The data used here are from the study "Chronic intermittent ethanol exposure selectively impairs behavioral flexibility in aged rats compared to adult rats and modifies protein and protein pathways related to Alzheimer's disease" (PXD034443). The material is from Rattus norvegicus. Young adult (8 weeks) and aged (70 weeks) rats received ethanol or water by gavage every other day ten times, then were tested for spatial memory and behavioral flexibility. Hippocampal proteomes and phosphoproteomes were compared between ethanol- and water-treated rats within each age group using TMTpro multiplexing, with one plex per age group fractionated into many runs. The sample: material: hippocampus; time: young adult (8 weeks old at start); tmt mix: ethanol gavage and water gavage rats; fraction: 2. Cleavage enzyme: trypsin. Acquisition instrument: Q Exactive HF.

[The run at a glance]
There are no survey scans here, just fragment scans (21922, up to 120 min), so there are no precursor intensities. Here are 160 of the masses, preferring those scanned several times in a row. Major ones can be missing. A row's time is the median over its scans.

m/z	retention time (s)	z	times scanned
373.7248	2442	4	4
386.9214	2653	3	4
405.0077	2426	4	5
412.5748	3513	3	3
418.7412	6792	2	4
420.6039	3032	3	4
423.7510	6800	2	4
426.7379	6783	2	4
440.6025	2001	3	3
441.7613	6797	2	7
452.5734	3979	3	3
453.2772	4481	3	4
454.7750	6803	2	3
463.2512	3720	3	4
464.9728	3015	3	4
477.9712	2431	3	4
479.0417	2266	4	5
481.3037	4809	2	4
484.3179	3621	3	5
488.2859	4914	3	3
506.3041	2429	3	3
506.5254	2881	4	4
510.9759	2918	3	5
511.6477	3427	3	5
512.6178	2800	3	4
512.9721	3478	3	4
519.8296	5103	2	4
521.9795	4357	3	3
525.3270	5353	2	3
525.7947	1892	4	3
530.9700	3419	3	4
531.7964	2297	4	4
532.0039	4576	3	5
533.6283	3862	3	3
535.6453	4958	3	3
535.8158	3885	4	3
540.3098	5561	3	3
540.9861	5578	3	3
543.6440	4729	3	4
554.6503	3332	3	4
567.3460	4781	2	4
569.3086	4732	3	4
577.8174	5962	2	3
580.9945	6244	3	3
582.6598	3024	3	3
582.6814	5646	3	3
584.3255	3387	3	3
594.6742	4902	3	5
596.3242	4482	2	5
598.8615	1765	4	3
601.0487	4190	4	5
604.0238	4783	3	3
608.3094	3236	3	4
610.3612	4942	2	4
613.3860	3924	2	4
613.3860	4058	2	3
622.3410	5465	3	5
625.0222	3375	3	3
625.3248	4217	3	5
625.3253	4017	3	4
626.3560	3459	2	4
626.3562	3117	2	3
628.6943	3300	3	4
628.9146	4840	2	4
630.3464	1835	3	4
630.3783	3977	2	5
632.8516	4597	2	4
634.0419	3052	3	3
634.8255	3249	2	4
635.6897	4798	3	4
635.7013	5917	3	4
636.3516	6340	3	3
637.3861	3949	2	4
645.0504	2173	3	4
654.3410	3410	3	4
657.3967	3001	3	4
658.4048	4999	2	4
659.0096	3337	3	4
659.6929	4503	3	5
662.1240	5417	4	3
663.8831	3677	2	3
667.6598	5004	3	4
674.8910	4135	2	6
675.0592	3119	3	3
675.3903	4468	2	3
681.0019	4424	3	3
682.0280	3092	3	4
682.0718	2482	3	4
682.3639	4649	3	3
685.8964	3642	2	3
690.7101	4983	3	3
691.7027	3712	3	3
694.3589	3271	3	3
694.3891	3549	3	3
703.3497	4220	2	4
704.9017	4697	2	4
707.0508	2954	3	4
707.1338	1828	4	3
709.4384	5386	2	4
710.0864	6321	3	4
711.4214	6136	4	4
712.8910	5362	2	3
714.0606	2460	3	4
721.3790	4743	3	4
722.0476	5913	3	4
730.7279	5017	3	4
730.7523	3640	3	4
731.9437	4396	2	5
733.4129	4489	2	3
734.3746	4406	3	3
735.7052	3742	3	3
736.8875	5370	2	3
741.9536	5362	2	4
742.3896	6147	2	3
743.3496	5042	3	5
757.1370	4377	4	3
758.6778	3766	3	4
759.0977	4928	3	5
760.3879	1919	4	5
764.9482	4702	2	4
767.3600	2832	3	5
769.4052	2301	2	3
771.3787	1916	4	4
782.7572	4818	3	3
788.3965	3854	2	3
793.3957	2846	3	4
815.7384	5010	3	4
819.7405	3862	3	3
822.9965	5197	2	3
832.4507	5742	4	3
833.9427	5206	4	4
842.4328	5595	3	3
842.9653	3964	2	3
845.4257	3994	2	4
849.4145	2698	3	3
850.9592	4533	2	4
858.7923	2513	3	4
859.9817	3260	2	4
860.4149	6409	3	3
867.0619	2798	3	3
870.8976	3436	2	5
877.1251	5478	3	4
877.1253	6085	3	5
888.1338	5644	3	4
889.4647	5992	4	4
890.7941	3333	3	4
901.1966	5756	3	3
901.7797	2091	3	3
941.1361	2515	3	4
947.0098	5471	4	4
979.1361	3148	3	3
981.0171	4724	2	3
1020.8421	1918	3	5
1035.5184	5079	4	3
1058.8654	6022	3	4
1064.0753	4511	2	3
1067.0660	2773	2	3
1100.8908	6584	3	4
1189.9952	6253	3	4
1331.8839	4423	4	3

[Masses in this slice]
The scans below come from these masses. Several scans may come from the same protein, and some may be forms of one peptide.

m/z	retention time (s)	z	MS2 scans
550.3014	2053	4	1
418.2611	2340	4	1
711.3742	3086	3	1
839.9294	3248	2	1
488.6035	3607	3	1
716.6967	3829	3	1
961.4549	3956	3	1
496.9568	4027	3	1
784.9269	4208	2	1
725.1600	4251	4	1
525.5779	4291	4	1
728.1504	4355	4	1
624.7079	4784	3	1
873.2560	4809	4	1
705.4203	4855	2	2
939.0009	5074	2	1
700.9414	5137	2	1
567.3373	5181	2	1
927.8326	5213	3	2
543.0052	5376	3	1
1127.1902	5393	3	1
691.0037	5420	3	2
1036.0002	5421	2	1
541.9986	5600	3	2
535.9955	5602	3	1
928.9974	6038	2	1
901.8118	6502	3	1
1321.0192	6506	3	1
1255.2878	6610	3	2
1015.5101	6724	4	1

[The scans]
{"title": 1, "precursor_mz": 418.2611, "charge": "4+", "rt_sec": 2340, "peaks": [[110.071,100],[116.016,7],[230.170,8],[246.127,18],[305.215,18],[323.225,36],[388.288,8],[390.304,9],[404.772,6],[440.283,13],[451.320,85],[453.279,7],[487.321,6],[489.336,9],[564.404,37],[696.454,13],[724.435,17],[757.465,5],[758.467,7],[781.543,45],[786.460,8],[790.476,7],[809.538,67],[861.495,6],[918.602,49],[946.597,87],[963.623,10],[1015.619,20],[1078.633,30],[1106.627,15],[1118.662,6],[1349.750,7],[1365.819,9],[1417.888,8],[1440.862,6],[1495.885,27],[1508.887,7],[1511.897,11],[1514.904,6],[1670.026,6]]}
Assignment: no confident match

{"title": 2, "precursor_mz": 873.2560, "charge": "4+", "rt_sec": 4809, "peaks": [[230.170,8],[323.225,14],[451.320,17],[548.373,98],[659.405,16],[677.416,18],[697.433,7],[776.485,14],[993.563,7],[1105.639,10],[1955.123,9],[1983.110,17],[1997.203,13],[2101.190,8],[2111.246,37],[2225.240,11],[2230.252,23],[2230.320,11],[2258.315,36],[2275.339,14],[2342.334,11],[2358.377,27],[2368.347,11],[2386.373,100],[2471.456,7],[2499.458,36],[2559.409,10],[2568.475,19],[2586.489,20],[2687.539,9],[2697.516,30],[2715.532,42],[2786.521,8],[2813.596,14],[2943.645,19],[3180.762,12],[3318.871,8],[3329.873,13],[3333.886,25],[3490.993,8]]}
Assignment: (+304.21)-NSIRFPLFNFEK(+304.21)GNLLPNLTDK(+304.21) - 30% or something else - 70%
From: P2X purinoceptor 3 (P2rx3, P49654), if the peptide is right
Ions assigned: 451.320 = y1; 2358.377 = y15; 2368.347 = b15-H2O; 2386.373 = b15; 2471.456 = y16; 2499.458 = b16; 2568.475 = y17; 2697.516 = y18-H2O; 2715.532 = y18

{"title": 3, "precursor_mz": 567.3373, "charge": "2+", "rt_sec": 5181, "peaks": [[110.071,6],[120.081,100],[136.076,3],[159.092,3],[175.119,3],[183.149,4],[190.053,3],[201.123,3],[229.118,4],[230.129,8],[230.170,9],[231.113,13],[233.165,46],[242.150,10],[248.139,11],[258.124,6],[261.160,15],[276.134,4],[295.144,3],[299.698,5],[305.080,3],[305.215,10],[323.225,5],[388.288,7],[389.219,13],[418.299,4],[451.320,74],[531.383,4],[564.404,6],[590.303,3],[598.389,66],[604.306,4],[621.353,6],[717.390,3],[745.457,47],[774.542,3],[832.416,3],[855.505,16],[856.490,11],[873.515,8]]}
Assignment: GIAFFFK(+304.21) - 90%
From: Matrix metallopeptidase 20 (Mmp20, D3ZXD9)
Ions assigned: 120.081 = F immonium; 242.150 = b3; 295.144 = FF internal; 305.215 = cleaved tag; 389.219 = b4; 451.320 = y1; 598.389 = y2; 745.457 = y3

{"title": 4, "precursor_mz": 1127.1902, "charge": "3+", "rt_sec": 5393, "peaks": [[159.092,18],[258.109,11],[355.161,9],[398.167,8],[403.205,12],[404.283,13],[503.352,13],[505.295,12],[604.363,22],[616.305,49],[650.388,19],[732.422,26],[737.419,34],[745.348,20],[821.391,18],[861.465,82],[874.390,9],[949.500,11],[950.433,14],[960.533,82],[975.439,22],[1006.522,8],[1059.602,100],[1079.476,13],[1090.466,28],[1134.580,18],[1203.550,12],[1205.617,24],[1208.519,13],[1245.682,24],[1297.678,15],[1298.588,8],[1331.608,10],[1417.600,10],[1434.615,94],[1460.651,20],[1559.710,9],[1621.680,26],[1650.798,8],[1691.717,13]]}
Assignment: (+304.21)-AEVQEVVWGEGAEAGEPEEEEGDFVNGGR - 99%
From: Solute carrier family 12 member 9 (Slc12a9, Q66HR0)
Ions assigned: 159.092 = W immonium; 258.109 = QE internal; 355.161 = AGEP internal; 403.205 = y4; 505.295 = b2; 604.363 = b3; 732.422 = b4; 821.391 = y8; 861.465 = b5; 950.433 = y9; 960.533 = b6; 1059.602 = b7; 1079.476 = y10; 1208.519 = y11; 1245.682 = b8; 1417.600 = y13-NH3; 1434.615 = y13; 1691.717 = y16

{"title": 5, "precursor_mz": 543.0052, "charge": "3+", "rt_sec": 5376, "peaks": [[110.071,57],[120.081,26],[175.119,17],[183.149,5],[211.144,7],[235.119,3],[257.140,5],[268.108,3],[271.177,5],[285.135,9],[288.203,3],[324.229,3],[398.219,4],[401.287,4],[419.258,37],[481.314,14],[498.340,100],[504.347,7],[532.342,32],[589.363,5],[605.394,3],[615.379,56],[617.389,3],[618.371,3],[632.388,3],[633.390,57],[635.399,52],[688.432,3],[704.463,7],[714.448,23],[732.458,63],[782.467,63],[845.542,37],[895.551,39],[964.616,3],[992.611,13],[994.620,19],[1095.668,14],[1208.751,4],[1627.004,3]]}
Assignment: (+304.21)-NITVIFHPLLR - 99%
From: Exocyst complex component 4 (Exoc4, Q62824)
Ions assigned: 110.071 = H immonium; 120.081 = F immonium; 175.119 = y1; 183.149 = PL-CO internal; 211.144 = PL internal; 235.119 = HP internal; 257.140 = FH-CO internal; 271.177 = y2-NH3; 285.135 = FH internal; 288.203 = y2; 324.229 = PLL internal; 398.219 = IFH internal; 401.287 = y3; 419.258 = b1; 481.314 = y4-NH3; 498.340 = y4; 504.347 = a2; 532.342 = b2; 605.394 = a3; 615.379 = b3-H2O; 618.371 = y5-NH3; 633.390 = b3; 635.399 = y5; 704.463 = a4; 714.448 = b4-H2O; 732.458 = b4; 782.467 = y6; 845.542 = b5; 895.551 = y7; 964.616 = a6; 992.611 = b6; 994.620 = y8; 1095.668 = y9; 1208.751 = y10; 1627.004 = precursor

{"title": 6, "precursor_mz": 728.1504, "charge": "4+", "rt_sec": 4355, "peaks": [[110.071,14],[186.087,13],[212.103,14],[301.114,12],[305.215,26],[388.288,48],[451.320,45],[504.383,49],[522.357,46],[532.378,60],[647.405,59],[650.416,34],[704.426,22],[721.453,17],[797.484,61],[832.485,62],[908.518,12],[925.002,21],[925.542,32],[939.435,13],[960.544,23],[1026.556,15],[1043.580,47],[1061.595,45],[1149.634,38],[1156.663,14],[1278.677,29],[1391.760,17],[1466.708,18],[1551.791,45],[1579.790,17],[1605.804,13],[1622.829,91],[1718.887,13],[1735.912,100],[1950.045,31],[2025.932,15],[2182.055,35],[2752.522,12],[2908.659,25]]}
Assignment: K(+304.21)VDGQQTIIAC(+57.02)IESHQFQAK(+304.21) - 98%
From: F-actin-capping protein subunit alpha-2 (Capza2, Q3T1K5)
Ions assigned: 110.071 = H immonium; 186.087 = GQ internal; 301.114 = DGQ internal; 305.215 = cleaved tag; 451.320 = y1; 504.383 = a2; 522.357 = y2; 532.378 = b2; 647.405 = b3; 650.416 = y3; 704.426 = b4; 797.484 = y4; 832.485 = b5; 908.518 = y5-NH3; 925.002 = y13^2+; 925.542 = y5; 960.544 = b6; 1043.580 = b7-H2O; 1061.595 = b7; 1149.634 = y7; 1156.663 = b8-H2O; 1278.677 = y8; 1391.760 = y9; 1551.791 = y10; 1605.804 = y11-NH3; 1622.829 = y11; 1718.887 = y12-NH3; 1735.912 = y12; 1950.045 = y14

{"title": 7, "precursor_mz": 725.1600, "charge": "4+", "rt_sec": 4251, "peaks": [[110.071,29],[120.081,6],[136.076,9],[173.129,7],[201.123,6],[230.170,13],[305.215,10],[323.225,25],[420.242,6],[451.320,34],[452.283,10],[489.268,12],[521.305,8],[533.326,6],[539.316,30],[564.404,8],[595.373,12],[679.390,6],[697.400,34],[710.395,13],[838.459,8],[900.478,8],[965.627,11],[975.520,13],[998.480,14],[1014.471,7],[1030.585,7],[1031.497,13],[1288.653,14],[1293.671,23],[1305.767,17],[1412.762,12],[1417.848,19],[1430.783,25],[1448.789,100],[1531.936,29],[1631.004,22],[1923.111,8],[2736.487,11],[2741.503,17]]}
Assignment: (+304.21)-DIK(+304.21)PENLLVYEHQDGSK(+304.21) - 99%
From: Serine/threonine-protein kinase DCLK1 (Dclk1, A0A8I5ZWQ8)
Ions assigned: 110.071 = H immonium; 136.076 = Y immonium; 305.215 = cleaved tag; 420.242 = b1; 451.320 = y1; 533.326 = b2; 595.373 = y3; 710.395 = y4; 838.459 = y5; 965.627 = b3; 975.520 = y6; 1030.585 = b12^2+; 1305.767 = b6; 1531.936 = b8; 1631.004 = b9; 1923.111 = b11

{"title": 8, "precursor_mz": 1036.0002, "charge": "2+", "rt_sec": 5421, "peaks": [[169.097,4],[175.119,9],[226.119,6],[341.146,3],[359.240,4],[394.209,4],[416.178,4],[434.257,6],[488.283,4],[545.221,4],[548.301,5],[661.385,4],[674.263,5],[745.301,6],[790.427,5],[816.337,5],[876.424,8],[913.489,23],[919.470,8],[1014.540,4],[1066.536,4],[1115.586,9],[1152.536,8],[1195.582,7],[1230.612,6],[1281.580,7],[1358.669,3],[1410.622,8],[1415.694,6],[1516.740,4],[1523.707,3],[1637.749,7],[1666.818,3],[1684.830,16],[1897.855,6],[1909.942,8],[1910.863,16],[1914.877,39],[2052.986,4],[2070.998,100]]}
Assignment: (+304.21)-ENIEEFEMGAEEAIR - 99%
From: Armadillo repeat-containing protein 6 (Armc6, A0A9K3Y7P0)
Ions assigned: 175.119 = y1; 359.240 = y3; 434.257 = b1; 488.283 = y4; 548.301 = b2; 661.385 = b3; 790.427 = b4; 876.424 = y8; 919.470 = b5; 1066.536 = b6; 1152.536 = y10; 1195.582 = b7; 1281.580 = y11; 1410.622 = y12; 1523.707 = y13; 1637.749 = y14; 2070.998 = precursor

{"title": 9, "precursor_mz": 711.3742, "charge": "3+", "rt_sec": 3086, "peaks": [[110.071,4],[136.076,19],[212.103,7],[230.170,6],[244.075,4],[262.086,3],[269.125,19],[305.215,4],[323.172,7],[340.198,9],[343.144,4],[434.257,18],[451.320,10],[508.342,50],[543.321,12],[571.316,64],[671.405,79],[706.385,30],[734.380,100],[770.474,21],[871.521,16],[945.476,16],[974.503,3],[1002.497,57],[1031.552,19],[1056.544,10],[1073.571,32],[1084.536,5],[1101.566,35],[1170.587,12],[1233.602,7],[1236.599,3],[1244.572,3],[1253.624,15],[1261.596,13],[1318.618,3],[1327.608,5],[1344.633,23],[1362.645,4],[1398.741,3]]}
Assignment: (+304.21)-EHYPNGVC(+57.02)TVYGK(+304.21) - 99%
From: F-actin-capping protein subunit alpha-2 (Capza2, Q3T1K5)
Ions assigned: 110.071 = H immonium; 136.076 = Y immonium; 212.103 = PN internal; 244.075 = C(+57.02)T-H2O internal; 262.086 = C(+57.02)T internal; 269.125 = PNG internal; 305.215 = cleaved tag; 434.257 = b1; 451.320 = y1; 508.342 = y2; 543.321 = a2; 571.316 = b2; 671.405 = y3; 706.385 = a3; 734.380 = b3; 770.474 = y4; 871.521 = y5; 945.476 = b5; 974.503 = a6; 1002.497 = b6; 1031.552 = y6; 1073.571 = a7; 1084.536 = b7-NH3; 1101.566 = b7; 1233.602 = a8; 1244.572 = b8-NH3; 1261.596 = b8; 1344.633 = b9-H2O; 1362.645 = b9; 1398.741 = y10

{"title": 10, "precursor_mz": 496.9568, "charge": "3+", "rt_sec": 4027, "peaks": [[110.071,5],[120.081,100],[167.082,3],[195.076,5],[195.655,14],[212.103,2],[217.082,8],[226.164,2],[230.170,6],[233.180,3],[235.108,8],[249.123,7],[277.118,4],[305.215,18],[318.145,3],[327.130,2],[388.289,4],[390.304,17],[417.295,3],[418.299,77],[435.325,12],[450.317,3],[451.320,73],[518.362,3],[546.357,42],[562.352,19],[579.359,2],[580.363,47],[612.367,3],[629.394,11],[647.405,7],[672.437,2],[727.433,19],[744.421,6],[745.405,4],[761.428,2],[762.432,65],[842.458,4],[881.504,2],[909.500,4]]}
Assignment: (+304.21)-IQTDFEK(+304.21) - 99%
From: Splicing factor 3a, subunit 3 (Sf3a3, Q4KLI7)
Ions assigned: 120.081 = F immonium; 217.082 = TD internal; 226.164 = y1^2+; 249.123 = FE-CO internal; 277.118 = FE internal; 305.215 = cleaved tag; 390.304 = a1; 418.299 = b1; 451.320 = y1; 518.362 = a2; 546.357 = b2; 562.352 = y2-H2O; 580.363 = y2; 629.394 = b3-H2O; 647.405 = b3; 727.433 = y3; 744.421 = b4-H2O; 745.405 = b4-NH3; 762.432 = b4; 842.458 = y4; 881.504 = a5; 909.500 = b5

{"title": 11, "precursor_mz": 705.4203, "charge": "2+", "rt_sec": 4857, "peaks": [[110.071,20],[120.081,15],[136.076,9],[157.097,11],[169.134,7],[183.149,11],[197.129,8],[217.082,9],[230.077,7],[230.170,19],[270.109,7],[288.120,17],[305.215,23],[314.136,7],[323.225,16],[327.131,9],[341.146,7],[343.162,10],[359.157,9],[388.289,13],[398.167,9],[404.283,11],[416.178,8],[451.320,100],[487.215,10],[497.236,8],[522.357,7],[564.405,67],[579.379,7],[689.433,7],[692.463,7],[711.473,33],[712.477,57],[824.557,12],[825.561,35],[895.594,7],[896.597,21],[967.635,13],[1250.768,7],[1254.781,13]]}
Assignment: VGASEAALFLK(+304.21) - 99%
From: Epidermal growth factor receptor pathway substrate 15-like 1 (Eps15l1, A0A8I6AID0)
Ions assigned: 120.081 = F immonium; 157.097 = b2; 270.109 = ASE-H2O internal; 288.120 = ASE internal; 305.215 = cleaved tag; 359.157 = ASEA internal; 451.320 = y1; 497.236 = b6-H2O; 564.405 = y2; 711.473 = y3; 824.557 = y4; 895.594 = y5

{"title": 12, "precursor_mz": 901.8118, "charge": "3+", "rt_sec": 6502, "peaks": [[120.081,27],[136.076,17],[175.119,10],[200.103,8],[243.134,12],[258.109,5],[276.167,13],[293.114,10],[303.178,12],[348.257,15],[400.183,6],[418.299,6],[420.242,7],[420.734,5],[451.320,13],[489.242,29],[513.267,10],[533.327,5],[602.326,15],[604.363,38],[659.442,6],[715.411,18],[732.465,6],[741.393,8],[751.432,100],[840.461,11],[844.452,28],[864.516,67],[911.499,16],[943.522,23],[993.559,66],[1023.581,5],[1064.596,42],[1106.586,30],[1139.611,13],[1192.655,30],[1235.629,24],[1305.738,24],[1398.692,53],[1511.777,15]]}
Assignment: (+304.21)-DIAFLEAQIYEYVEILGEQR - 99%
From: Splicing factor 3a, subunit 3 (Sf3a3, Q4KLI7)
Ions assigned: 120.081 = F immonium; 136.076 = Y immonium; 175.119 = y1; 200.103 = AQ internal; 243.134 = LE internal; 258.109 = EQ internal; 293.114 = YE internal; 303.178 = y2; 420.242 = b1; 489.242 = y4; 533.327 = b2; 602.326 = y5; 604.363 = b3; 715.411 = y6; 751.432 = b4; 844.452 = y7; 864.516 = b5; 943.522 = y8; 993.559 = b6; 1064.596 = b7; 1106.586 = y9; 1192.655 = b8; 1235.629 = y10; 1305.738 = b9; 1398.692 = y11; 1511.777 = y12

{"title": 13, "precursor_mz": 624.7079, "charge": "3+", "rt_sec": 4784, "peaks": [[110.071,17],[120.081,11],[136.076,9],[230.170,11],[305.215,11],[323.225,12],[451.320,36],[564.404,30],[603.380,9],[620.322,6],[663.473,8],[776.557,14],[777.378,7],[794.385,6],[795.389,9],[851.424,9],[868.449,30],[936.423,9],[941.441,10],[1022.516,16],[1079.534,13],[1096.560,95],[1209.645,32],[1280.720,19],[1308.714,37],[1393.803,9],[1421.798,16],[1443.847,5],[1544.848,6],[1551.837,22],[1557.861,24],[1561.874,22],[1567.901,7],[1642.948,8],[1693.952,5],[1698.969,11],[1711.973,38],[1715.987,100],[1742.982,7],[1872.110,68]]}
Assignment: (+304.21)-YREDLDLVLK(+304.21) - 99%
From: Multidrug resistance-associated protein 1 (Abcc1, Q8CG09)
Ions assigned: 136.076 = Y immonium; 305.215 = cleaved tag; 451.320 = y1; 564.404 = y2; 663.473 = y3; 776.557 = y4; 851.424 = b4-NH3; 868.449 = b4; 1079.534 = b6-NH3; 1096.560 = b6; 1209.645 = b7; 1280.720 = a8; 1308.714 = b8; 1393.803 = a9; 1421.798 = b9; 1872.110 = precursor

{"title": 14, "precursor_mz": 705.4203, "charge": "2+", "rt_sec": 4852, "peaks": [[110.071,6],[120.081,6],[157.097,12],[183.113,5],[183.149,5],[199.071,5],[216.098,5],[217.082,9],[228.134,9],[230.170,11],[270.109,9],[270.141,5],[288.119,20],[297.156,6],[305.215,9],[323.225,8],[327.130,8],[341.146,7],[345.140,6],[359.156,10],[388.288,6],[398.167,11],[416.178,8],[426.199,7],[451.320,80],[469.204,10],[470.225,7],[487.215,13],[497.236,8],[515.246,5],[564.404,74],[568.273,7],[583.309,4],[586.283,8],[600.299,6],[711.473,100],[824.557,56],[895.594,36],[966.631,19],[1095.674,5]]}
Same precursor as scan 11 and at about the same time. Shared peaks include scan 11's b2, y1, y2, y3, y4 and y5.
Assignment: VGASEAALFLK(+304.21) - 99%
From: Epidermal growth factor receptor pathway substrate 15-like 1 (Eps15l1, A0A8I6AID0)
Ions assigned: 120.081 = F immonium; 157.097 = b2; 199.071 = SE-H2O internal; 216.098 = GAS internal; 217.082 = SE internal; 228.134 = b3; 270.109 = ASE-H2O internal; 288.119 = ASE internal; 297.156 = b4-H2O; 305.215 = cleaved tag; 345.140 = GASE internal; 359.156 = ASEA internal; 426.199 = b5-H2O; 451.320 = y1; 497.236 = b6-H2O; 515.246 = b6; 564.404 = y2; 568.273 = b7-H2O; 586.283 = b7; 711.473 = y3; 824.557 = y4; 895.594 = y5; 966.631 = y6; 1095.674 = y7

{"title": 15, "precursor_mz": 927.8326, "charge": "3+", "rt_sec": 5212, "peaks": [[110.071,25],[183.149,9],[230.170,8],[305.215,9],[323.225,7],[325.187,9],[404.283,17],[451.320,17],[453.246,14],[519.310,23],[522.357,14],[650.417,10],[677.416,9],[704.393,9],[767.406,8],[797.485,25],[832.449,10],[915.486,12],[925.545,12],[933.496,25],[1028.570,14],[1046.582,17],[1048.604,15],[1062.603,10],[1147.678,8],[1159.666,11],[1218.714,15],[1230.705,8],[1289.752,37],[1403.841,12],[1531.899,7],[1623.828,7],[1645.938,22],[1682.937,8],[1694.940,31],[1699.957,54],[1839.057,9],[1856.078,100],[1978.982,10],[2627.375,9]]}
Against scan 6, the neutral mass is about 128.10 Da lighter. The peaks in common include scan 6's y1, y2, y3, y4 and y5. Moved by the same mass: that scan's b2 to 404.283 (b1 here), b3 to 519.310 (b2 here), b5 to 704.393 (b4 here), b6 to 832.449 (b5 here), b7 to 933.496 (b6 here).
Assignment: (+304.21)-VDGQQTIIAC(+57.02)IESHQFQAK(+304.21) - 99%
From: F-actin-capping protein subunit alpha-2 (Capza2, Q3T1K5)
Ions assigned: 110.071 = H immonium; 305.215 = cleaved tag; 404.283 = b1; 451.320 = y1; 519.310 = b2; 522.357 = y2; 650.417 = y3; 704.393 = b4; 797.485 = y4; 832.449 = b5; 915.486 = b6-H2O; 925.545 = y5; 933.496 = b6; 1028.570 = b7-H2O; 1046.582 = b7; 1062.603 = y6; 1159.666 = b8; 1230.705 = b9

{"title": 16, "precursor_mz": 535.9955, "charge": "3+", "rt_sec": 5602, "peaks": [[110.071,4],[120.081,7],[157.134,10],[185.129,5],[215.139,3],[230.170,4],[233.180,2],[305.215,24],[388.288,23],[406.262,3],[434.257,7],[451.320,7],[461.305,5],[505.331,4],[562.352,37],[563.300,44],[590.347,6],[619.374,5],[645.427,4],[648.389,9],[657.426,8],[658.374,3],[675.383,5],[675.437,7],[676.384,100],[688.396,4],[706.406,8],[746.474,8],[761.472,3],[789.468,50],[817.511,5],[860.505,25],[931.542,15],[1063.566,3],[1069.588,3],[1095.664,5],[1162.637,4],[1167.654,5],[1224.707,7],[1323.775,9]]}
Assignment: (+304.21)-EEILAALE(-18.01)K(+304.21) - 90%
From: Prosaposin (Psap, P10960)
Ions assigned: 157.134 = LA-CO internal; 185.129 = LA internal; 305.215 = cleaved tag; 406.262 = a1; 434.257 = b1; 451.320 = y1; 562.352 = y2; 563.300 = b2; 648.389 = a3; 657.426 = y3-H2O; 658.374 = b3-H2O; 675.437 = y3; 676.384 = b3; 746.474 = y4; 761.472 = a4; 789.468 = b4; 817.511 = y5; 860.505 = b5; 931.542 = b6

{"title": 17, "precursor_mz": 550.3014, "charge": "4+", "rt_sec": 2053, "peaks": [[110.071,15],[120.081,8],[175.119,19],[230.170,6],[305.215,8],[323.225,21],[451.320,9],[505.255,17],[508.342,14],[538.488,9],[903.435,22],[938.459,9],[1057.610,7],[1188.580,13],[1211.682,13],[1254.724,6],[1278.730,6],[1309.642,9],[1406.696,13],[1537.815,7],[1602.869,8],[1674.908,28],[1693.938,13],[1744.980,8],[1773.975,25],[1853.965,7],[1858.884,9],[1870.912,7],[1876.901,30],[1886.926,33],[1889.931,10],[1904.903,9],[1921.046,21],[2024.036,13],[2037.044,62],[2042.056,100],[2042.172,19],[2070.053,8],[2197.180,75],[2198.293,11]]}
Assignment: (+304.21)-K(+304.21)GTDREPSVN(+0.98)C(+57.02)VAR - 60% or something else - 40%
From: BTB/POZ domain-containing protein 8 (Btbd8, D4A0X3), if the peptide is right
Ions assigned: 175.119 = y1; 305.215 = cleaved tag; 505.255 = y4; 903.435 = y8; 1188.580 = y10; 1278.730 = b6-NH3; 1693.938 = b10; 1853.965 = b11

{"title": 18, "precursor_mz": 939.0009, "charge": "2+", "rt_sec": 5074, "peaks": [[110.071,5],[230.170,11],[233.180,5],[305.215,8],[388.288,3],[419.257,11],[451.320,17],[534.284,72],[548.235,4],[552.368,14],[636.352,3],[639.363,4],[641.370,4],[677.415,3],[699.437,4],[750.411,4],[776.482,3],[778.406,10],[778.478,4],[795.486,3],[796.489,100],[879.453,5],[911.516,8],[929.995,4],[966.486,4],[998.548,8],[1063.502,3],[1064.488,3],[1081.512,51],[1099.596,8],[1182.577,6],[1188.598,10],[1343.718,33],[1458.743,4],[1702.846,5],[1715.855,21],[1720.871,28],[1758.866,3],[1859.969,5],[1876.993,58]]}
Assignment: (+304.21)-NDPFTSDPFTK(+304.21) - 99%
From: Epidermal growth factor receptor pathway substrate 15-like 1 (Eps15l1, A0A8I6AID0)
Ions assigned: 305.215 = cleaved tag; 419.257 = b1; 451.320 = y1; 534.284 = b2; 548.235 = PFTSD internal; 552.368 = y2; 699.437 = y3; 750.411 = a4; 778.406 = b4; 778.478 = y4-H2O; 796.489 = y4; 879.453 = b5; 911.516 = y5; 929.995 = precursor-H2O^2+; 966.486 = b6; 998.548 = y6; 1063.502 = b7-H2O; 1064.488 = b7-NH3; 1081.512 = b7; 1099.596 = y7; 1343.718 = y9; 1458.743 = y10; 1876.993 = precursor

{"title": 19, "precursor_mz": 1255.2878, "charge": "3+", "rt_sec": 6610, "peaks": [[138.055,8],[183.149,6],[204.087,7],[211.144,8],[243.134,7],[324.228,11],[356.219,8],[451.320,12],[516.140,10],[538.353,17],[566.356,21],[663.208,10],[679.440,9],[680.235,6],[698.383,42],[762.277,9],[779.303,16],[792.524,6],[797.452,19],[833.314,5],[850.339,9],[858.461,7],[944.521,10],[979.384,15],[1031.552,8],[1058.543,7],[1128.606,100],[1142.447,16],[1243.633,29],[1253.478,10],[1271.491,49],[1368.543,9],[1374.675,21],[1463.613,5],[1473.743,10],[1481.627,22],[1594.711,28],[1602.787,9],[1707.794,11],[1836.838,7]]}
Assignment: QC(+57.02)DEFVAEYEPLLLEILVEVMDPSFVC(+57.02)SK(+304.21) - 99%
From: Prosaposin (Psap, P10960)
Ions assigned: 183.149 = PL-CO internal; 211.144 = PL internal; 243.134 = LE internal; 324.228 = PLL internal; 356.219 = LLE internal; 451.320 = y1; 516.140 = b4-NH3; 538.353 = y2; 566.356 = PLLLE internal; 663.208 = b5-NH3; 679.440 = PLLLEI internal; 680.235 = b5; 698.383 = y3; 762.277 = b6-NH3; 779.303 = b6; 797.452 = y4; 833.314 = b7-NH3; 850.339 = b7; 944.521 = y5; 979.384 = b8; 1031.552 = y6; 1128.606 = y7; 1142.447 = b9; 1243.633 = y8; 1253.478 = b10-H2O; 1271.491 = b10; 1368.543 = b11; 1374.675 = y9; 1463.613 = b12-H2O; 1473.743 = y10; 1481.627 = b12; 1594.711 = b13; 1602.787 = y11; 1707.794 = b14; 1836.838 = b15

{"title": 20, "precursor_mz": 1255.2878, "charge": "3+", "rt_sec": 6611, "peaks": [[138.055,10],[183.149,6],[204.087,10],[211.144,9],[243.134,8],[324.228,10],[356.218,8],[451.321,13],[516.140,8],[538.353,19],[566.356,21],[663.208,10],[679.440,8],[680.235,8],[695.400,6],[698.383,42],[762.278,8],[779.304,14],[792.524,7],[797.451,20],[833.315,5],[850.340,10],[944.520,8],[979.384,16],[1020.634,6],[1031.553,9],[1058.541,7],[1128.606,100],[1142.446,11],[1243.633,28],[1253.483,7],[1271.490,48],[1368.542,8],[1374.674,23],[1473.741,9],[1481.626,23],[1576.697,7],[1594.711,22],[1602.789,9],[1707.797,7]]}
The same precursor as scan 19 and at about the same time. The peaks in common include scan 19's y4, y5, y6, y7, y8, y9, y10 and y11.
Assignment: QC(+57.02)DEFVAEYEPLLLEILVEVMDPSFVC(+57.02)SK(+304.21) - 99%
From: Prosaposin (Psap, P10960)
Ions assigned: 183.149 = PL-CO internal; 211.144 = PL internal; 243.134 = LE internal; 324.228 = PLL internal; 356.218 = LLE internal; 451.321 = y1; 516.140 = b4-NH3; 538.353 = y2; 566.356 = PLLLE internal; 663.208 = b5-NH3; 679.440 = PLLLEI internal; 680.235 = b5; 698.383 = y3; 762.278 = b6-NH3; 779.304 = b6; 797.451 = y4; 833.315 = b7-NH3; 850.340 = b7; 944.520 = y5; 979.384 = b8; 1031.553 = y6; 1128.606 = y7; 1142.446 = b9; 1243.633 = y8; 1253.483 = b10-H2O; 1271.490 = b10; 1368.542 = b11; 1374.674 = y9; 1473.741 = y10; 1481.626 = b12; 1576.697 = b13-H2O; 1594.711 = b13; 1602.789 = y11; 1707.797 = b14

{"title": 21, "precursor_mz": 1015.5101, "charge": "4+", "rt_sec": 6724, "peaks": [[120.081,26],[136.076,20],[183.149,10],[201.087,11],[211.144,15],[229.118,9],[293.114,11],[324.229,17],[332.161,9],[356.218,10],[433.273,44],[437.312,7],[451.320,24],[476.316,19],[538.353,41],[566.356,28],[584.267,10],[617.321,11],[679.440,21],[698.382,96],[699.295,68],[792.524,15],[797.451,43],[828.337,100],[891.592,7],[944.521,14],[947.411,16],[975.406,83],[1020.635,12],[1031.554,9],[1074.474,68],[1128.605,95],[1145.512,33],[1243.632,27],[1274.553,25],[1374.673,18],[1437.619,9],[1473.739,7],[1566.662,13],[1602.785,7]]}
Compared with scan 19, the neutral mass is about 295.17 Da heavier. The peaks in common include that scan's y4, y5, y6, y7, y8, y9, y10 and y11. Moved by the same mass: that scan's b5 to 975.406, b6 to 1074.474, b7 to 1145.512, b8 to 1274.553, b9 to 1437.619.
Assignment: (+304.21)-QC(+47.98)DEFVAEYEPLLLEILVEVMDPSFVC(+57.02)SK(+304.21) - 90%
From: Prosaposin (Psap, P10960)
Ions assigned: 120.081 = F immonium; 136.076 = Y immonium; 183.149 = PL-CO internal; 201.087 = AE internal; 211.144 = PL internal; 229.118 = VE internal; 293.114 = EY internal; 324.229 = PLL internal; 332.161 = PSF internal; 356.218 = LLE internal; 433.273 = b1; 437.312 = PLLL internal; 451.320 = y1; 538.353 = y2; 566.356 = PLLLE internal; 584.267 = b2; 679.440 = PLLLEI internal; 698.382 = y3; 699.295 = b3; 797.451 = y4; 828.337 = b4; 944.521 = y5; 947.411 = a5; 975.406 = b5; 1031.554 = y6; 1074.474 = b6; 1128.605 = y7; 1145.512 = b7; 1243.632 = y8; 1274.553 = b8; 1374.673 = y9; 1437.619 = b9; 1473.739 = y10; 1566.662 = b10; 1602.785 = y11

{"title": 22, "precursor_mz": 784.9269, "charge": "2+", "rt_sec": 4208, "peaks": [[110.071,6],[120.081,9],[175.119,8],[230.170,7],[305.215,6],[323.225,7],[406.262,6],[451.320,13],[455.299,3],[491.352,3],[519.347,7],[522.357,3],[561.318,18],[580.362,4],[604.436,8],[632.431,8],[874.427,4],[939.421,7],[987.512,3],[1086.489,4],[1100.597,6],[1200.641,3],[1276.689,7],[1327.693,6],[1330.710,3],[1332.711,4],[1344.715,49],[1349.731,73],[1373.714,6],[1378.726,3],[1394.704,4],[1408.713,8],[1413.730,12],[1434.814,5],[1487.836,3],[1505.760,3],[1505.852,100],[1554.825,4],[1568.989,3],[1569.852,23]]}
Assignment: (+304.21)-TIIM(+15.99)NDC(+57.02)IIR - 90%
From: Dynactin subunit 5 (Dctn5, A0A8I6A5Z1)
Ions assigned: 175.119 = y1; 305.215 = cleaved tag; 406.262 = b1; 491.352 = a2; 519.347 = b2; 561.318 = y4; 604.436 = a3; 632.431 = b3

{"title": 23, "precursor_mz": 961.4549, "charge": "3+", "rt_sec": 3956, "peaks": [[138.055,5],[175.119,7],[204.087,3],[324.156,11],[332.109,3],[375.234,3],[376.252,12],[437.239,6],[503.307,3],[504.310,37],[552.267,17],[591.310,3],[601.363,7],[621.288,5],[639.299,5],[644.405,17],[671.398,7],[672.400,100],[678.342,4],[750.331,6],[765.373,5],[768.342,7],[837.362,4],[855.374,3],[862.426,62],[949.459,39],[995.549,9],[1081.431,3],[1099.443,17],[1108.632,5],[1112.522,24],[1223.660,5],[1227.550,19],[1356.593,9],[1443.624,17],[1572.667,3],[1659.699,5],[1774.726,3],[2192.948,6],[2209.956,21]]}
Assignment: (+304.21)-AQPAPPELN(+0.98)SESEDYSPSSSETVR - 99%
From: Serine/threonine-protein kinase DCLK1 (Dclk1, A0A8I5ZWQ8)
Ions assigned: 175.119 = y1; 324.156 = PPE internal; 332.109 = N(+0.98)SE internal; 375.234 = y3; 376.252 = b1; 437.239 = PPEL internal; 504.310 = b2; 552.267 = PPELN(+0.98) internal; 591.310 = y5; 601.363 = b3; 639.299 = PPELN(+0.98)S internal; 644.405 = a4; 672.400 = b4; 678.342 = y6; 765.373 = y7; 862.426 = y8; 949.459 = y9; 995.549 = b7; 1108.632 = b8; 1112.522 = y10; 1223.660 = b9; 1227.550 = y11; 1356.593 = y12; 1443.624 = y13; 1572.667 = y14; 1659.699 = y15; 1774.726 = y16; 2192.948 = y20-H2O

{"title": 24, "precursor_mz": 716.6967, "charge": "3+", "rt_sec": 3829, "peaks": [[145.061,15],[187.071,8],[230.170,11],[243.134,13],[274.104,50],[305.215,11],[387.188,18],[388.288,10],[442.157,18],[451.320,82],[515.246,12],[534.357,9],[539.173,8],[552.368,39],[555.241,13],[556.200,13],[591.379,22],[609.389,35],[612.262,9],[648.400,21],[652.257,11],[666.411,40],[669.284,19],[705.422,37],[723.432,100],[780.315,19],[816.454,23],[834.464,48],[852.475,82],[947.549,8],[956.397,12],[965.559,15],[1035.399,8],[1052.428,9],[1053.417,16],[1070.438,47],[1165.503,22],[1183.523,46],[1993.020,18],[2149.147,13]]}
Assignment: SGELQGGPDDNLIEGGGTK(+304.21) - 99%
From: Exocyst complex component 4 (Exoc4, Q62824)
Ions assigned: 145.061 = b2; 187.071 = GE internal; 243.134 = EL internal; 274.104 = b3; 305.215 = cleaved tag; 387.188 = b4; 442.157 = PDDN internal; 451.320 = y1; 515.246 = b5; 534.357 = y2-H2O; 552.368 = y2; 555.241 = b6-NH3; 591.379 = y3-H2O; 609.389 = y3; 612.262 = b7-NH3; 648.400 = y4-H2O; 666.411 = y4; 705.422 = y5-H2O; 723.432 = y5; 834.464 = y6-H2O; 852.475 = y6; 947.549 = y7-H2O; 956.397 = b10; 965.559 = y7; 1052.428 = b11-H2O; 1053.417 = b11-NH3; 1070.438 = b11; 1165.503 = b12-H2O; 1183.523 = b12

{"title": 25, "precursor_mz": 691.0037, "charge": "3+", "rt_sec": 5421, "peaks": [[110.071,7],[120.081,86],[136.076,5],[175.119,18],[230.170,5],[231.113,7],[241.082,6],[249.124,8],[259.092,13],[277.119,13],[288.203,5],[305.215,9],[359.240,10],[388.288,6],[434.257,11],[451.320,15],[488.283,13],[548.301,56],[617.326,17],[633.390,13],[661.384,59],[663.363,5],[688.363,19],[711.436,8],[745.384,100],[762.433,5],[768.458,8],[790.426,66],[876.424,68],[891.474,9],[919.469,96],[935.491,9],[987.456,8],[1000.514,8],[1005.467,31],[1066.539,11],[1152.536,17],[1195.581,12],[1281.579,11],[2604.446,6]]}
The same neutral mass as scan 8, at another charge and at about the same time. Recurring here: scan 8's b6, b7, y1, y3, y4, y8, y10 and y11.
Assignment: (+304.21)-ENIEEFEMGAEEAIR - 99%
From: Armadillo repeat-containing protein 6 (Armc6, A0A9K3Y7P0)
Ions assigned: 120.081 = F immonium; 175.119 = y1; 241.082 = EE-H2O internal; 249.124 = EF-CO internal; 259.092 = EE internal; 277.119 = EF internal; 288.203 = y2; 305.215 = cleaved tag; 359.240 = y3; 434.257 = b1; 488.283 = y4; 548.301 = b2; 617.326 = y5; 633.390 = a3; 661.384 = b3; 688.363 = y6; 745.384 = y7; 762.433 = a4; 790.426 = b4; 876.424 = y8; 891.474 = a5; 919.469 = b5; 987.456 = y9-H2O; 1005.467 = y9; 1066.539 = b6; 1152.536 = y10; 1195.581 = b7; 1281.579 = y11

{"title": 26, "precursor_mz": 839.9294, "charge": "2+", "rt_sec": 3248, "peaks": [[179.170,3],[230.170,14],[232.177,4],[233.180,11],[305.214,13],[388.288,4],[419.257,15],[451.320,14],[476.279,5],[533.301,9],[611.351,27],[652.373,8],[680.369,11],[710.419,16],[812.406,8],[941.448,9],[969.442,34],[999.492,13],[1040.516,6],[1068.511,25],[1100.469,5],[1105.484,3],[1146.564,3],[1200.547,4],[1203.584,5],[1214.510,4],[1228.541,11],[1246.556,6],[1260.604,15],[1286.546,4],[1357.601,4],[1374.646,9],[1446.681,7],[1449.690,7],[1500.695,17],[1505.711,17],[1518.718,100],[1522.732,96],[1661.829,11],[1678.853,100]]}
Assignment: (+304.21)-NGGFC(+57.02)EVC(+57.02)K(+304.21) - 99%
From: Prosaposin (Psap, P10960)
Ions assigned: 305.214 = cleaved tag; 419.257 = b1; 451.320 = y1; 476.279 = b2; 533.301 = b3; 611.351 = y2; 652.373 = a4; 680.369 = b4; 710.419 = y3; 941.448 = a6; 969.442 = b6; 999.492 = y5; 1040.516 = a7; 1068.511 = b7; 1146.564 = y6; 1200.547 = a8; 1203.584 = y7; 1228.541 = b8; 1260.604 = y8; 1678.853 = precursor

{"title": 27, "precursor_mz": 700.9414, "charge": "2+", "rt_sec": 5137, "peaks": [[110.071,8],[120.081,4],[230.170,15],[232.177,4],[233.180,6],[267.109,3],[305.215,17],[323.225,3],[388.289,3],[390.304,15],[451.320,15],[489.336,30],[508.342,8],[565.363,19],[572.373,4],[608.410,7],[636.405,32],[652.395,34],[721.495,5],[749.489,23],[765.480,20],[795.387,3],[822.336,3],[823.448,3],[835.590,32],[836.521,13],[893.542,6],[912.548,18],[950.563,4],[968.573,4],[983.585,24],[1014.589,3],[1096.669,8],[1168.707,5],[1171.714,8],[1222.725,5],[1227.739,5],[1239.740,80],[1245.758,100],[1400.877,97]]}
Assignment: (+304.21)-LAFLSGGK(+304.21) - 99%
From: SEC14 domain and spectrin repeat-containing protein 1 (Sestd1, B5DFL9)
Ions assigned: 120.081 = F immonium; 305.215 = cleaved tag; 390.304 = a1; 451.320 = y1; 489.336 = b2; 508.342 = y2; 565.363 = y3; 608.410 = a3; 636.405 = b3; 652.395 = y4; 721.495 = a4; 749.489 = b4; 765.480 = y5; 836.521 = b5; 893.542 = b6; 912.548 = y6; 950.563 = b7; 983.585 = y7; 1400.877 = precursor

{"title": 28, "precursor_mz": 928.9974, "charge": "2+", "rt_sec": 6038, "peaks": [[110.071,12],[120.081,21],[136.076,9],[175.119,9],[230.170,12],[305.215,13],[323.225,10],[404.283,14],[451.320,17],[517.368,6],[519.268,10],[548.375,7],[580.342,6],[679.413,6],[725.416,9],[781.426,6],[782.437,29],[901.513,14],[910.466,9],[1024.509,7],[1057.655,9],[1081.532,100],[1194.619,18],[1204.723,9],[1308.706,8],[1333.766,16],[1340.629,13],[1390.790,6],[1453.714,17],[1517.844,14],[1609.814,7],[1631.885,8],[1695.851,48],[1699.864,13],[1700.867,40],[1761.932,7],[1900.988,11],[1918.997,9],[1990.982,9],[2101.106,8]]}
Assignment: (+304.21)-VIFC(+57.02)QVC(+57.02)QLVMR - 65% or something else - 35%
From: Prosaposin (Psap, P10960), if the peptide is right
Ions assigned: 120.081 = F immonium; 175.119 = y1; 305.215 = cleaved tag; 404.283 = b1; 517.368 = b2; 1340.629 = y10; 1453.714 = y11

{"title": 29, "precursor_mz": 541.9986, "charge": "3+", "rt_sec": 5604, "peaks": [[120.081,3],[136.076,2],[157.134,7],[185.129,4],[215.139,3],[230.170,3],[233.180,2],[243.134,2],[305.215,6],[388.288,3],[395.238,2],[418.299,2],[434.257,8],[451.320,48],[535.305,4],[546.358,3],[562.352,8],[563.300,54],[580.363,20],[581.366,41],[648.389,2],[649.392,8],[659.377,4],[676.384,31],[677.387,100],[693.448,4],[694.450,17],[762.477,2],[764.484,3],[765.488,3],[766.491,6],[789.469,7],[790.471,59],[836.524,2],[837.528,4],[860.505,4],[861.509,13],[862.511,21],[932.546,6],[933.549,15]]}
Compared with scan 16, the neutral mass is about 18.01 Da heavier. Recurring here: scan 16's b1, b2, b3, b4, b5 and y1. Moved by the same mass: that scan's y2 to 580.363, y3 to 693.448, y4 to 764.484.
Assignment: (+304.21)-EEILAALEK(+304.21) - 99%
From: Prosaposin (Psap, P10960)
Ions assigned: 305.215 = cleaved tag; 434.257 = b1; 451.320 = y1; 535.305 = a2; 562.352 = y2-H2O; 563.300 = b2; 580.363 = y2; 648.389 = a3; 676.384 = b3; 693.448 = y3; 764.484 = y4; 789.469 = b4; 860.505 = b5

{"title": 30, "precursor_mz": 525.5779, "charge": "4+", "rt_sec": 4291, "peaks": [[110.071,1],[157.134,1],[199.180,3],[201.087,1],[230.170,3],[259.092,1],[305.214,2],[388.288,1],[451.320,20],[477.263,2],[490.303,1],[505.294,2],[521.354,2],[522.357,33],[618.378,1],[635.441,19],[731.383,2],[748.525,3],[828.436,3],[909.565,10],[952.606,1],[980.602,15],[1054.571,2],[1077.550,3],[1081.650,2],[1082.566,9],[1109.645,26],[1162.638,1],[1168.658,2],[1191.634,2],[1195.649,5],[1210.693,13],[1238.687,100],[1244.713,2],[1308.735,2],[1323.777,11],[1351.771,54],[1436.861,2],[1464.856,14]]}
Assignment: (+304.21)-GDK(+304.21)AEEIIIAK(+304.21) - 99%
From: Tubulin-specific chaperone E (Tbce, Q5FVQ9)
Ions assigned: 201.087 = AE internal; 259.092 = EE internal; 305.214 = cleaved tag; 451.320 = y1; 477.263 = b2; 522.357 = y2; 635.441 = y3; 748.525 = y4; 909.565 = b3; 952.606 = a4; 980.602 = b4; 1081.650 = a5; 1109.645 = b5; 1210.693 = a6; 1238.687 = b6; 1323.777 = a7; 1351.771 = b7; 1436.861 = a8; 1464.856 = b8

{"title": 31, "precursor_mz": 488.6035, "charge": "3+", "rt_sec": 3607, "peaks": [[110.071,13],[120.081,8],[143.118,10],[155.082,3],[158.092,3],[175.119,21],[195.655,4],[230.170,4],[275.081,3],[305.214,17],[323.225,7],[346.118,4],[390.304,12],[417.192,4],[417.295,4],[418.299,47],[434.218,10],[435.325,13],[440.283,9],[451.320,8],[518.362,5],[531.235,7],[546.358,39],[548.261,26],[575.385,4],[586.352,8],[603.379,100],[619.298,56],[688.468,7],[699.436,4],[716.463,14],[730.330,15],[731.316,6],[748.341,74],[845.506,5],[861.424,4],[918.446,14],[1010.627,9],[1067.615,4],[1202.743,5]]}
Assignment: (+304.21)-LQGLEANC(+57.02)VR - 99%
From: Pre-B-cell leukemia transcription factor-interacting protein 1 (Pbxip1, A2VD12)
Ions assigned: 158.092 = y1-NH3; 175.119 = y1; 275.081 = NC(+57.02) internal; 305.214 = cleaved tag; 346.118 = ANC(+57.02) internal; 390.304 = a1; 417.192 = y3-NH3; 418.299 = b1; 434.218 = y3; 518.362 = a2; 531.235 = y4-NH3; 546.358 = b2; 548.261 = y4; 575.385 = a3; 586.352 = b3-NH3; 603.379 = b3; 619.298 = y5; 688.468 = a4; 699.436 = b4-NH3; 716.463 = b4; 730.330 = y6-H2O; 731.316 = y6-NH3; 748.341 = y6; 845.506 = b5; 861.424 = y7; 918.446 = y8

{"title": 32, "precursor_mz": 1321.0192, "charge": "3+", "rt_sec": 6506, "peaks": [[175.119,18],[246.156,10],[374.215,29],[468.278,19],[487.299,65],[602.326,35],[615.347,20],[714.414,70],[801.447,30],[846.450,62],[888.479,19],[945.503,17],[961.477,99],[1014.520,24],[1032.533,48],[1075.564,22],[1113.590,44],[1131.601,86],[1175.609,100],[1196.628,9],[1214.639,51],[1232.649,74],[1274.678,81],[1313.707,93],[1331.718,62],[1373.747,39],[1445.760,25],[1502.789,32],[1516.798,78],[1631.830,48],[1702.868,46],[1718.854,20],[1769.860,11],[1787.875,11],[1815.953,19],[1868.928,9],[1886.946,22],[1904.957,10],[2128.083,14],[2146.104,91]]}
Assignment: (+304.21)-YFVSSGSVTVNADSSVQLLAEEVVTLDMLDLGAAR - 99%
From: ATP synthase F(1) complex subunit delta, mitochondrial (Atp5f1d, P35434)
Ions assigned: 175.119 = y1; 246.156 = y2; 374.215 = y4; 468.278 = b1; 487.299 = y5; 602.326 = y6; 615.347 = b2; 714.414 = b3; 801.447 = b4; 846.450 = y8; 888.479 = b5; 945.503 = b6; 961.477 = y9; 1014.520 = b7-H2O; 1032.533 = b7; 1113.590 = b8-H2O; 1131.601 = b8; 1175.609 = y11; 1214.639 = b9-H2O; 1232.649 = b9; 1274.678 = y12; 1313.707 = b10-H2O; 1331.718 = b10; 1373.747 = y13; 1445.760 = b11; 1502.789 = y14; 1516.798 = b12; 1631.830 = b13; 1702.868 = y16; 1718.854 = b14; 1787.875 = b15-H2O; 1815.953 = y17; 1886.946 = b16-H2O; 1904.957 = b16; 2128.083 = b18-H2O; 2146.104 = b18

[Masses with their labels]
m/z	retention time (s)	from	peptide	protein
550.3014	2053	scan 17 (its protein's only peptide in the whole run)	(+304.21)-K(+304.21)GTDREPSVN(+0.98)C(+57.02)VAR (uncertain)	Btbd8, if the peptide is right (rests on one peptide)
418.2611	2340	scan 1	unlabelled	-
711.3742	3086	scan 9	(+304.21)-EHYPNGVC(+57.02)TVYGK(+304.21)	Capza2
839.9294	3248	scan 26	(+304.21)-NGGFC(+57.02)EVC(+57.02)K(+304.21)	Psap
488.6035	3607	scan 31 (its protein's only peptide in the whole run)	(+304.21)-LQGLEANC(+57.02)VR	Pbxip1 (rests on one peptide)
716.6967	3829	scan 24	SGELQGGPDDNLIEGGGTK(+304.21)	Exoc4
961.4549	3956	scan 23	(+304.21)-AQPAPPELN(+0.98)SESEDYSPSSSETVR	Dclk1
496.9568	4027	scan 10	(+304.21)-IQTDFEK(+304.21)	Sf3a3
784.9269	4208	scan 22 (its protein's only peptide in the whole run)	(+304.21)-TIIM(+15.99)NDC(+57.02)IIR	Dctn5 (rests on one peptide)
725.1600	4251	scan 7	(+304.21)-DIK(+304.21)PENLLVYEHQDGSK(+304.21)	Dclk1
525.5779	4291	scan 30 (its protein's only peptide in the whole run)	(+304.21)-GDK(+304.21)AEEIIIAK(+304.21)	Tbce (rests on one peptide)
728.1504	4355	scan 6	K(+304.21)VDGQQTIIAC(+57.02)IESHQFQAK(+304.21)	Capza2
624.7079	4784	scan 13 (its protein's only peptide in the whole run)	(+304.21)-YREDLDLVLK(+304.21)	Abcc1 (rests on one peptide)
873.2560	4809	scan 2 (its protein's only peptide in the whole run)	(+304.21)-NSIRFPLFNFEK(+304.21)GNLLPNLTDK(+304.21) (only a guess)	P2rx3, if the peptide is right (rests on one peptide)
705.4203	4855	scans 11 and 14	VGASEAALFLK(+304.21)	Eps15l1
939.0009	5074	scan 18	(+304.21)-NDPFTSDPFTK(+304.21)	Eps15l1
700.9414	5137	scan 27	(+304.21)-LAFLSGGK(+304.21)	Sestd1
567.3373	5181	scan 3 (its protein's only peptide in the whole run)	GIAFFFK(+304.21)	Mmp20 (rests on one peptide)
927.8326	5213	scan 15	(+304.21)-VDGQQTIIAC(+57.02)IESHQFQAK(+304.21)	Capza2
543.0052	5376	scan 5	(+304.21)-NITVIFHPLLR	Exoc4
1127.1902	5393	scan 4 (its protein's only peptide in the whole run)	(+304.21)-AEVQEVVWGEGAEAGEPEEEEGDFVNGGR	Slc12a9 (rests on one peptide)
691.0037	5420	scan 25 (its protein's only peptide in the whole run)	(+304.21)-ENIEEFEMGAEEAIR	Armc6 (rests on one peptide)
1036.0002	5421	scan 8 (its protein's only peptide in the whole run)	(+304.21)-ENIEEFEMGAEEAIR	Armc6 (rests on one peptide)
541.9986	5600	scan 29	(+304.21)-EEILAALEK(+304.21)	Psap
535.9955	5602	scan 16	(+304.21)-EEILAALE(-18.01)K(+304.21)	Psap
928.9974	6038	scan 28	(+304.21)-VIFC(+57.02)QVC(+57.02)QLVMR (uncertain)	Psap, if the peptide is right
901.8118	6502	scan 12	(+304.21)-DIAFLEAQIYEYVEILGEQR	Sf3a3
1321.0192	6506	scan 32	(+304.21)-YFVSSGSVTVNADSSVQLLAEEVVTLDMLDLGAAR	Atp5f1d
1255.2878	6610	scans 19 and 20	QC(+57.02)DEFVAEYEPLLLEILVEVMDPSFVC(+57.02)SK(+304.21)	Psap
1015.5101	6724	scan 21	(+304.21)-QC(+47.98)DEFVAEYEPLLLEILVEVMDPSFVC(+57.02)SK(+304.21)	Psap

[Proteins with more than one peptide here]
- Scans 5 and 24: 2 peptides of Exocyst complex component 4 (Exoc4, Q62824). These scans cover residues 469-487 and 496-506 of its 975 residues.
- Scans 6, 9 and 15: 3 peptides of F-actin-capping protein subunit alpha-2 (Capza2, Q3T1K5). These scans cover residues 134-166 of its 286 residues.
- Scans 7 and 23: 2 peptides of Serine/threonine-protein kinase DCLK1 (Dclk1, A0A8I5ZWQ8). These scans cover residues 527-543 and 727-750 of its 756 residues.
- Scans 10 and 12: 2 peptides of Splicing factor 3a, subunit 3 (Sf3a3, Q4KLI7). These scans cover residues 213-219 and 319-338 of its 501 residues.
- Scans 11, 14 and 18: 2 peptides of Epidermal growth factor receptor pathway substrate 15-like 1 (Eps15l1, A0A8I6AID0). These scans cover residues 34-44 and 684-694 of its 821 residues.
- Scans 16, 19, 20, 21, 26 and 29: 3 peptides of Prosaposin (Psap, P10960). These scans cover residues 435-443, 460-468 and 480-508 of its 554 residues. Scan 28 may belong here too.